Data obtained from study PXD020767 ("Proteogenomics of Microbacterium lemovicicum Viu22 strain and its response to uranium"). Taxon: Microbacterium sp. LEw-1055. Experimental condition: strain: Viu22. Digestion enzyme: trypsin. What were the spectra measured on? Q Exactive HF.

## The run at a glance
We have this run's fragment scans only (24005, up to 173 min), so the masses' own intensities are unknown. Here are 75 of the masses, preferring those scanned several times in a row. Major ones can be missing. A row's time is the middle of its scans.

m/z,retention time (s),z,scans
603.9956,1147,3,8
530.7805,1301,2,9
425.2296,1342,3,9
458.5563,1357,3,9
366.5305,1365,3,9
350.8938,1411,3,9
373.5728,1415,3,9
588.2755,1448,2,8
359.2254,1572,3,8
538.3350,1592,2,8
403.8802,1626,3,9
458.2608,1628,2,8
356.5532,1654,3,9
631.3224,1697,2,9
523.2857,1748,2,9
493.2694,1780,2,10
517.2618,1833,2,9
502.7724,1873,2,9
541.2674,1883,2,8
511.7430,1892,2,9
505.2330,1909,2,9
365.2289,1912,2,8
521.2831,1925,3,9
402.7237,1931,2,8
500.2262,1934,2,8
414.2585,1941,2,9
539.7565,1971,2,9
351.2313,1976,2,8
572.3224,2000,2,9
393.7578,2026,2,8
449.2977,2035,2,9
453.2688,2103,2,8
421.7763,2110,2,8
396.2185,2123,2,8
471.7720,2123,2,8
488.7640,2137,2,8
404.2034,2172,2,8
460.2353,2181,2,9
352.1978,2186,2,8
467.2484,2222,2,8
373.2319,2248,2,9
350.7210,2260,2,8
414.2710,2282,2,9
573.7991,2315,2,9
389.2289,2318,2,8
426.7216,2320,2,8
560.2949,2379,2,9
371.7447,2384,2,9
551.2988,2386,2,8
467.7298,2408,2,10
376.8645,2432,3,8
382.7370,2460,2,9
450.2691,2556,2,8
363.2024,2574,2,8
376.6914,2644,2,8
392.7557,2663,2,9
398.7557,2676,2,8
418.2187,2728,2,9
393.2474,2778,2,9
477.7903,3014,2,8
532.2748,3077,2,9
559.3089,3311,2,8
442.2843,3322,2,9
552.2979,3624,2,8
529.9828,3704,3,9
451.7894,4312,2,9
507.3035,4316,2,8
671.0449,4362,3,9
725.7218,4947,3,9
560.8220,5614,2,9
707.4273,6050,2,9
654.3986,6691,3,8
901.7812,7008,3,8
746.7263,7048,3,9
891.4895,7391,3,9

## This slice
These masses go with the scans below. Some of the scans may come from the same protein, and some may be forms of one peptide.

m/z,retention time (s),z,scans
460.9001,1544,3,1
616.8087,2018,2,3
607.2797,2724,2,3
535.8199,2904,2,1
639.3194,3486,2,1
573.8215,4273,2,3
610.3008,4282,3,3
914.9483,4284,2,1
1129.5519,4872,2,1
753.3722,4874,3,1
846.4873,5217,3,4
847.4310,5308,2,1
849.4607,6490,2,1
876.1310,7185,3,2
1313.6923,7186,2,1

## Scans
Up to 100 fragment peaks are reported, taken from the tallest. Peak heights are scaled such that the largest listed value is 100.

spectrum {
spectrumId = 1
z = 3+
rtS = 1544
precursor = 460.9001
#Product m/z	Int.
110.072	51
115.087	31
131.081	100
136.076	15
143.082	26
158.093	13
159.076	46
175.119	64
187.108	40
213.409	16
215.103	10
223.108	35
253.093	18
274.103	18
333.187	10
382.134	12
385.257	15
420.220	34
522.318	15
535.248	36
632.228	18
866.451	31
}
Fragment ions: 175.119 = y1; 385.257 = y3; 522.318 = y4; 866.451 = y8; 159.076 = b2; 274.103 = b3; 158.093 = y1-NH3; 131.081 = a2; 115.087 = AA-CO internal; 143.082 = AA internal; 187.108 = DV-CO internal; 215.103 = DV internal; 253.093 = DH internal; 110.072 = Imm-H
Proposed peptide: SADVAAAASDHPIR - 90%

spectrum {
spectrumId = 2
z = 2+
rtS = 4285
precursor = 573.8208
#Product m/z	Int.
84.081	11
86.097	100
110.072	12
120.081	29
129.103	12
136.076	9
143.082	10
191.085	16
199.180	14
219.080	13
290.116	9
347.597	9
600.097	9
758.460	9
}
Fragment ions: 758.460 = y8; 219.080 = b2; 290.116 = b3; 191.085 = a2; 143.082 = AA internal; 86.097 = Imm-L/I
Proposed peptide: SMAVAATLLGGR - 90%

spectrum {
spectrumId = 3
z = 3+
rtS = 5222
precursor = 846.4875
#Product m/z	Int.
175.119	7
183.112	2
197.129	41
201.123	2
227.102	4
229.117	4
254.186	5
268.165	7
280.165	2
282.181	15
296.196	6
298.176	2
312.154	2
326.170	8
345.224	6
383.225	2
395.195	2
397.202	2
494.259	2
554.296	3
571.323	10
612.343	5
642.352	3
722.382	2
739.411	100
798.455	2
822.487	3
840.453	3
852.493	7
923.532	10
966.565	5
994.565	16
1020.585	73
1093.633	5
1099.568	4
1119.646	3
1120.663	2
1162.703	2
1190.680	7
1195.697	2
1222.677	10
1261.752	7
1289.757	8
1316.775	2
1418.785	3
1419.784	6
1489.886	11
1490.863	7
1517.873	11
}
Fragment ions: 175.119 = y1; 345.224 = y3; 571.323 = y5; 642.352 = y6; 739.411 = y7; 852.493 = y8; 923.532 = y9; 1020.585 = y10; 1119.646 = y11; 229.117 = b2; 326.170 = b3; 840.453 = b8; 1222.677 = b12; 1418.785 = b14; 1517.873 = b15; 554.296 = y5-NH3; 722.382 = y7-NH3; 201.123 = a2; 298.176 = a3; 197.129 = PV internal; 227.102 = PE internal; 268.165 = APV internal; 282.181 = PAI internal; 296.196 = PVV internal; 312.154 = DPV internal; 383.225 = PLTA internal; 395.195 = PAPE internal; 494.259 = PAPEV internal; 612.343 = PVTASR internal
Proposed peptide: LDPVTASRPLTAPVVPAIPAPEVAR - 99%

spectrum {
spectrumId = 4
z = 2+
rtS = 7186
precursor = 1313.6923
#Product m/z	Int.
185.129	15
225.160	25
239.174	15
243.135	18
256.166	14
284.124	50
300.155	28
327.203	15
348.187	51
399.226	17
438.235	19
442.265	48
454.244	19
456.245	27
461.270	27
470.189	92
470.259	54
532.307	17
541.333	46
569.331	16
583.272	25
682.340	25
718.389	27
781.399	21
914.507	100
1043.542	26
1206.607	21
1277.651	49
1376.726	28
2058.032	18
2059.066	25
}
Fragment ions: 348.187 = y4; 461.270 = y5; 532.307 = y6; 718.389 = y7; 914.507 = y9; 1043.542 = y10; 1206.607 = y11; 1277.651 = y12; 1376.726 = y13; 2058.032 = y20; 470.259 = b5; 569.331 = b6; 442.265 = a5; 541.333 = a6; 185.129 = AL internal; 243.135 = LE internal; 284.124 = PAD internal; 300.155 = LEG internal; 399.226 = LEGV internal; 454.244 = PVWA internal; 470.189 = PADAD internal; 583.272 = PADADI internal
Proposed peptide: VALEGVPADADIVVAYEPVWAIGSGK - 90%

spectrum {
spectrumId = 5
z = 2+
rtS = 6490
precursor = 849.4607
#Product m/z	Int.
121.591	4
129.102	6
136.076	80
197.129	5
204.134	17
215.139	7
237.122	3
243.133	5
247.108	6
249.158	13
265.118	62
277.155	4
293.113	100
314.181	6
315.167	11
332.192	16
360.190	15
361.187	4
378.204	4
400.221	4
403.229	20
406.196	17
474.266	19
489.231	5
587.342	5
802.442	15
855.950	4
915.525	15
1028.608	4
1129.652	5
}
Fragment ions: 204.134 = y2; 332.192 = y3; 403.229 = y4; 474.266 = y5; 802.442 = y8; 915.525 = y9; 1028.608 = y10; 1129.652 = y11; 293.113 = b2; 406.196 = b3; 129.102 = y1-H2O; 314.181 = y3-H2O; 315.167 = y3-NH3; 265.118 = a2; 378.204 = a3; 197.129 = TI-H2O internal; 215.139 = TI internal; 243.133 = EI internal; 249.158 = IY-CO internal; 277.155 = IY internal; 400.221 = NTLA internal; 136.076 = Imm-Y
Proposed peptide: YEIYTIINTLAAQGK - 99%

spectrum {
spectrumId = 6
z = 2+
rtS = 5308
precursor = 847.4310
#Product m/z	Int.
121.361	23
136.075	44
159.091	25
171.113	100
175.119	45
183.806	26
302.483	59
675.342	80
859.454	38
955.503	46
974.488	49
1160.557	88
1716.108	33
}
Fragment ions: 175.119 = y1; 675.342 = y6; 859.454 = y8; 974.488 = y9; 1160.557 = y10; 171.113 = b2; 136.075 = Imm-Y; 159.091 = Imm-W
Proposed peptide: VAISYWDALGNETVR - 90%

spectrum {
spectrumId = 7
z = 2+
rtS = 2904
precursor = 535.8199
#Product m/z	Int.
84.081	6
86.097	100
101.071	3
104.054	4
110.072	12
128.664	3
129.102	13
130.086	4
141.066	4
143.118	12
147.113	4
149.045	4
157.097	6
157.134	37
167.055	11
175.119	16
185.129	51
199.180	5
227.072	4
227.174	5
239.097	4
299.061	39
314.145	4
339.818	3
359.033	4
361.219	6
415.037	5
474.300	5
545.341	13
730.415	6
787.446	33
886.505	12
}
Fragment ions: 175.119 = y1; 361.219 = y3; 474.300 = y4; 545.341 = y5; 730.415 = y7; 787.446 = y8; 886.505 = y9; 185.129 = b2; 157.134 = a2; 129.102 = VG-CO internal; 157.097 = VG internal; 314.145 = GGQA internal; 86.097 = Imm-L/I; 101.071 = Imm-Q
Proposed peptide: LAVGGQAISVR - 99%

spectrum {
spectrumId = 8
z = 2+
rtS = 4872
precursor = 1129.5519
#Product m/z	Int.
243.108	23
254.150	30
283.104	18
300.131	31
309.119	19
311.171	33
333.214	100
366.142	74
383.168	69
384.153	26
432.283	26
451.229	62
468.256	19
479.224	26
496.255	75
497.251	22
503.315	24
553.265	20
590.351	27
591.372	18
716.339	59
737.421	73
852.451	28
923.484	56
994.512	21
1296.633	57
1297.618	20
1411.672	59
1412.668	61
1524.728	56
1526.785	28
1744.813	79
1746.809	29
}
Fragment ions: 333.214 = y3; 432.283 = y4; 503.315 = y5; 590.351 = y6; 737.421 = y7; 852.451 = y8; 923.484 = y9; 994.512 = y10; 1296.633 = y13; 1411.672 = y14; 1524.728 = y15; 1744.813 = y17; 243.108 = b3; 300.131 = b4; 283.104 = b4-NH3; 383.168 = b5-H2O; 384.153 = b5-NH3; 496.255 = b6-H2O; 553.265 = b7-H2O; 716.339 = b8-H2O; 1412.668 = y14+i
Proposed peptide: GGQGTIGYIDSSQAADFSAVSVK - 99%

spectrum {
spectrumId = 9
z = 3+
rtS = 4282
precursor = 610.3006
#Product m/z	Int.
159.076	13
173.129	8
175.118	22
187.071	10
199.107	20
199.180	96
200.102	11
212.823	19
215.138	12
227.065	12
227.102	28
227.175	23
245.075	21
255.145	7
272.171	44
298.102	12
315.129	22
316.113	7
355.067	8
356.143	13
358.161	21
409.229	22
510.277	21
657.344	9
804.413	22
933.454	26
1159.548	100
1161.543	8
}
Fragment ions: 175.118 = y1; 272.171 = y2; 409.229 = y3; 510.277 = y4; 657.344 = y5; 804.413 = y6; 933.454 = y7; 1159.548 = y9; 227.175 = b2; 255.145 = y2-NH3; 199.180 = a2; 159.076 = DA-CO internal; 187.071 = DA internal; 199.107 = PE-CO internal; 200.102 = AQ internal; 227.065 = ED-H2O internal; 227.102 = PE internal; 245.075 = ED internal; 298.102 = EDA-H2O internal; 315.129 = DAQ internal; 316.113 = EDA internal; 356.143 = PEE internal; 358.161 = LED internal
Proposed peptide: ILEDAQPEEFFTHPR - 99%

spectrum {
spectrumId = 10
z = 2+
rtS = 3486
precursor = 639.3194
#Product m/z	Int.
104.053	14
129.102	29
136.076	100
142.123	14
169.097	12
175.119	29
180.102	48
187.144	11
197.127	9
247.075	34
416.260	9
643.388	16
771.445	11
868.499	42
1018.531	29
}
Fragment ions: 175.119 = y1; 416.260 = y4; 643.388 = y6; 771.445 = y7; 868.499 = y8; 247.075 = b2; 104.053 = Imm-M; 136.076 = Imm-Y
Proposed peptide: MDYPQNLAAVR - 99%

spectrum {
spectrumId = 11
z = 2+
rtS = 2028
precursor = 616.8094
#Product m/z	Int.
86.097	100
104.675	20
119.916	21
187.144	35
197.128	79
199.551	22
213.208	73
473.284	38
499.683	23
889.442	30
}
Fragment ions: 473.284 = y5; 889.442 = y9; 197.128 = b2-H2O; 187.144 = a2; 86.097 = Imm-L/I
Proposed peptide: LTEAETDIGAGR - 60%

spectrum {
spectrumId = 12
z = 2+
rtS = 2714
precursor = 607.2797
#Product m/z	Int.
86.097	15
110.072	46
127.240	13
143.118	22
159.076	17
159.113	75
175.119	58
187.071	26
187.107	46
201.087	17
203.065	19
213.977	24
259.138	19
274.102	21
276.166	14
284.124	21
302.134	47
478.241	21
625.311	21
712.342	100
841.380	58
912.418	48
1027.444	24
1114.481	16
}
Fragment ions: 175.119 = y1; 276.166 = y2; 478.241 = y4; 625.311 = y5; 712.342 = y6; 841.380 = y7; 912.418 = y8; 1027.444 = y9; 1114.481 = y10; 187.107 = b2; 302.134 = b3; 259.138 = y2-NH3; 284.124 = b3-H2O; 159.113 = a2; 159.076 = DA-CO internal; 187.071 = DA internal; 201.087 = AE internal; 203.065 = SD internal; 274.102 = SDA internal
Proposed peptide: VSDAESFAMTR - 99%

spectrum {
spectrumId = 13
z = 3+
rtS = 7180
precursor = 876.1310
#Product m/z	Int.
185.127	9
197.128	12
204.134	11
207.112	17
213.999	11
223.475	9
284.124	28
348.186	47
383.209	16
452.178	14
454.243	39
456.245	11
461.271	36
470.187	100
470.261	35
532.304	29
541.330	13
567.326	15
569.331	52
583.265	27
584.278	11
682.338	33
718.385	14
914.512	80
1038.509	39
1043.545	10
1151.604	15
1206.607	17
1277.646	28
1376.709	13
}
The same neutral mass as scan 4, in a different charge state and at about the same time. Recurring here: that scan's y5, y6, y7, y9, y10, y11, y12 and y13.
Fragment ions: 204.134 = y2; 348.186 = y4; 461.271 = y5; 532.304 = y6; 718.385 = y7; 914.512 = y9; 1043.545 = y10; 1206.607 = y11; 1277.646 = y12; 1376.709 = y13; 470.261 = b5; 569.331 = b6; 1038.509 = b11; 1151.604 = b12; 541.330 = a6; 185.127 = AL internal; 197.128 = VP internal; 284.124 = PAD internal; 383.209 = PVW internal; 454.243 = PVWA internal; 470.187 = PADAD internal; 567.326 = PVWAI internal
Proposed peptide: VALEGVPADADIVVAYEPVWAIGSGK - 99%

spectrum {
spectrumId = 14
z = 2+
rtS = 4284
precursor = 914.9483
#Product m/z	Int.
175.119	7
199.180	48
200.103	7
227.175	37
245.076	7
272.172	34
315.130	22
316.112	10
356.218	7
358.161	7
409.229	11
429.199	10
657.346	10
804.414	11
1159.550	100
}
The same neutral mass as scan 9, at another charge and at about the same time. Recurring here: scan 9's b2, y1, y2, y3, y5, y6 and y9.
Fragment ions: 175.119 = y1; 272.172 = y2; 409.229 = y3; 657.346 = y5; 804.414 = y6; 1159.550 = y9; 227.175 = b2; 356.218 = b3; 199.180 = a2; 200.103 = AQ internal; 245.076 = ED internal; 315.130 = DAQ internal; 316.112 = EDA internal; 358.161 = LED internal; 429.199 = LEDA internal
Proposed peptide: ILEDAQPEEFFTHPR - 99%

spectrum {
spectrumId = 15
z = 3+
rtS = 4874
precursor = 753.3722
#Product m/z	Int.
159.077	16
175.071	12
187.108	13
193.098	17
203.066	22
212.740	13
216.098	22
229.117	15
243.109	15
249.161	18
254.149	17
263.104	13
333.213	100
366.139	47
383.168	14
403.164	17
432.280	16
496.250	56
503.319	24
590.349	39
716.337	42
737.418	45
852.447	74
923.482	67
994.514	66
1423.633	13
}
The same neutral mass as scan 8, at another charge and at about the same time. The peaks in common include that scan's y3, y4, y5, y6, y7, y8, y9 and y10.
Fragment ions: 333.213 = y3; 432.280 = y4; 503.319 = y5; 590.349 = y6; 737.418 = y7; 852.447 = y8; 923.482 = y9; 994.514 = y10; 243.109 = b3; 383.168 = b5-H2O; 496.250 = b6-H2O; 716.337 = b8-H2O; 159.077 = GT internal; 175.071 = SS internal; 187.108 = VS internal; 203.066 = DS internal; 216.098 = SQ internal; 229.117 = ID internal; 263.104 = DF internal
Proposed peptide: GGQGTIGYIDSSQAADFSAVSVK - 90%

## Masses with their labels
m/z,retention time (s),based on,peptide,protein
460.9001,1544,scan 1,SADVAAAASDHPIR,-
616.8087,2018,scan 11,LTEAETDIGAGR (uncertain),-
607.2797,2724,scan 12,VSDAESFAMTR,Cystathionine beta-synthase (A0A147F9A3)
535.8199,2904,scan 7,LAVGGQAISVR,-
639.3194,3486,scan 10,MDYPQNLAAVR,-
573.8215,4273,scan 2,SMAVAATLLGGR,-
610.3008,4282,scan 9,ILEDAQPEEFFTHPR,-
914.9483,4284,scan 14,ILEDAQPEEFFTHPR,-
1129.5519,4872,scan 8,GGQGTIGYIDSSQAADFSAVSVK,-
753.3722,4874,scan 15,GGQGTIGYIDSSQAADFSAVSVK,-
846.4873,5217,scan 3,LDPVTASRPLTAPVVPAIPAPEVAR,-
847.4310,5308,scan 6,VAISYWDALGNETVR,-
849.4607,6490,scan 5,YEIYTIINTLAAQGK,-
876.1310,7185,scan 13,VALEGVPADADIVVAYEPVWAIGSGK,-
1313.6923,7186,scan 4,VALEGVPADADIVVAYEPVWAIGSGK,-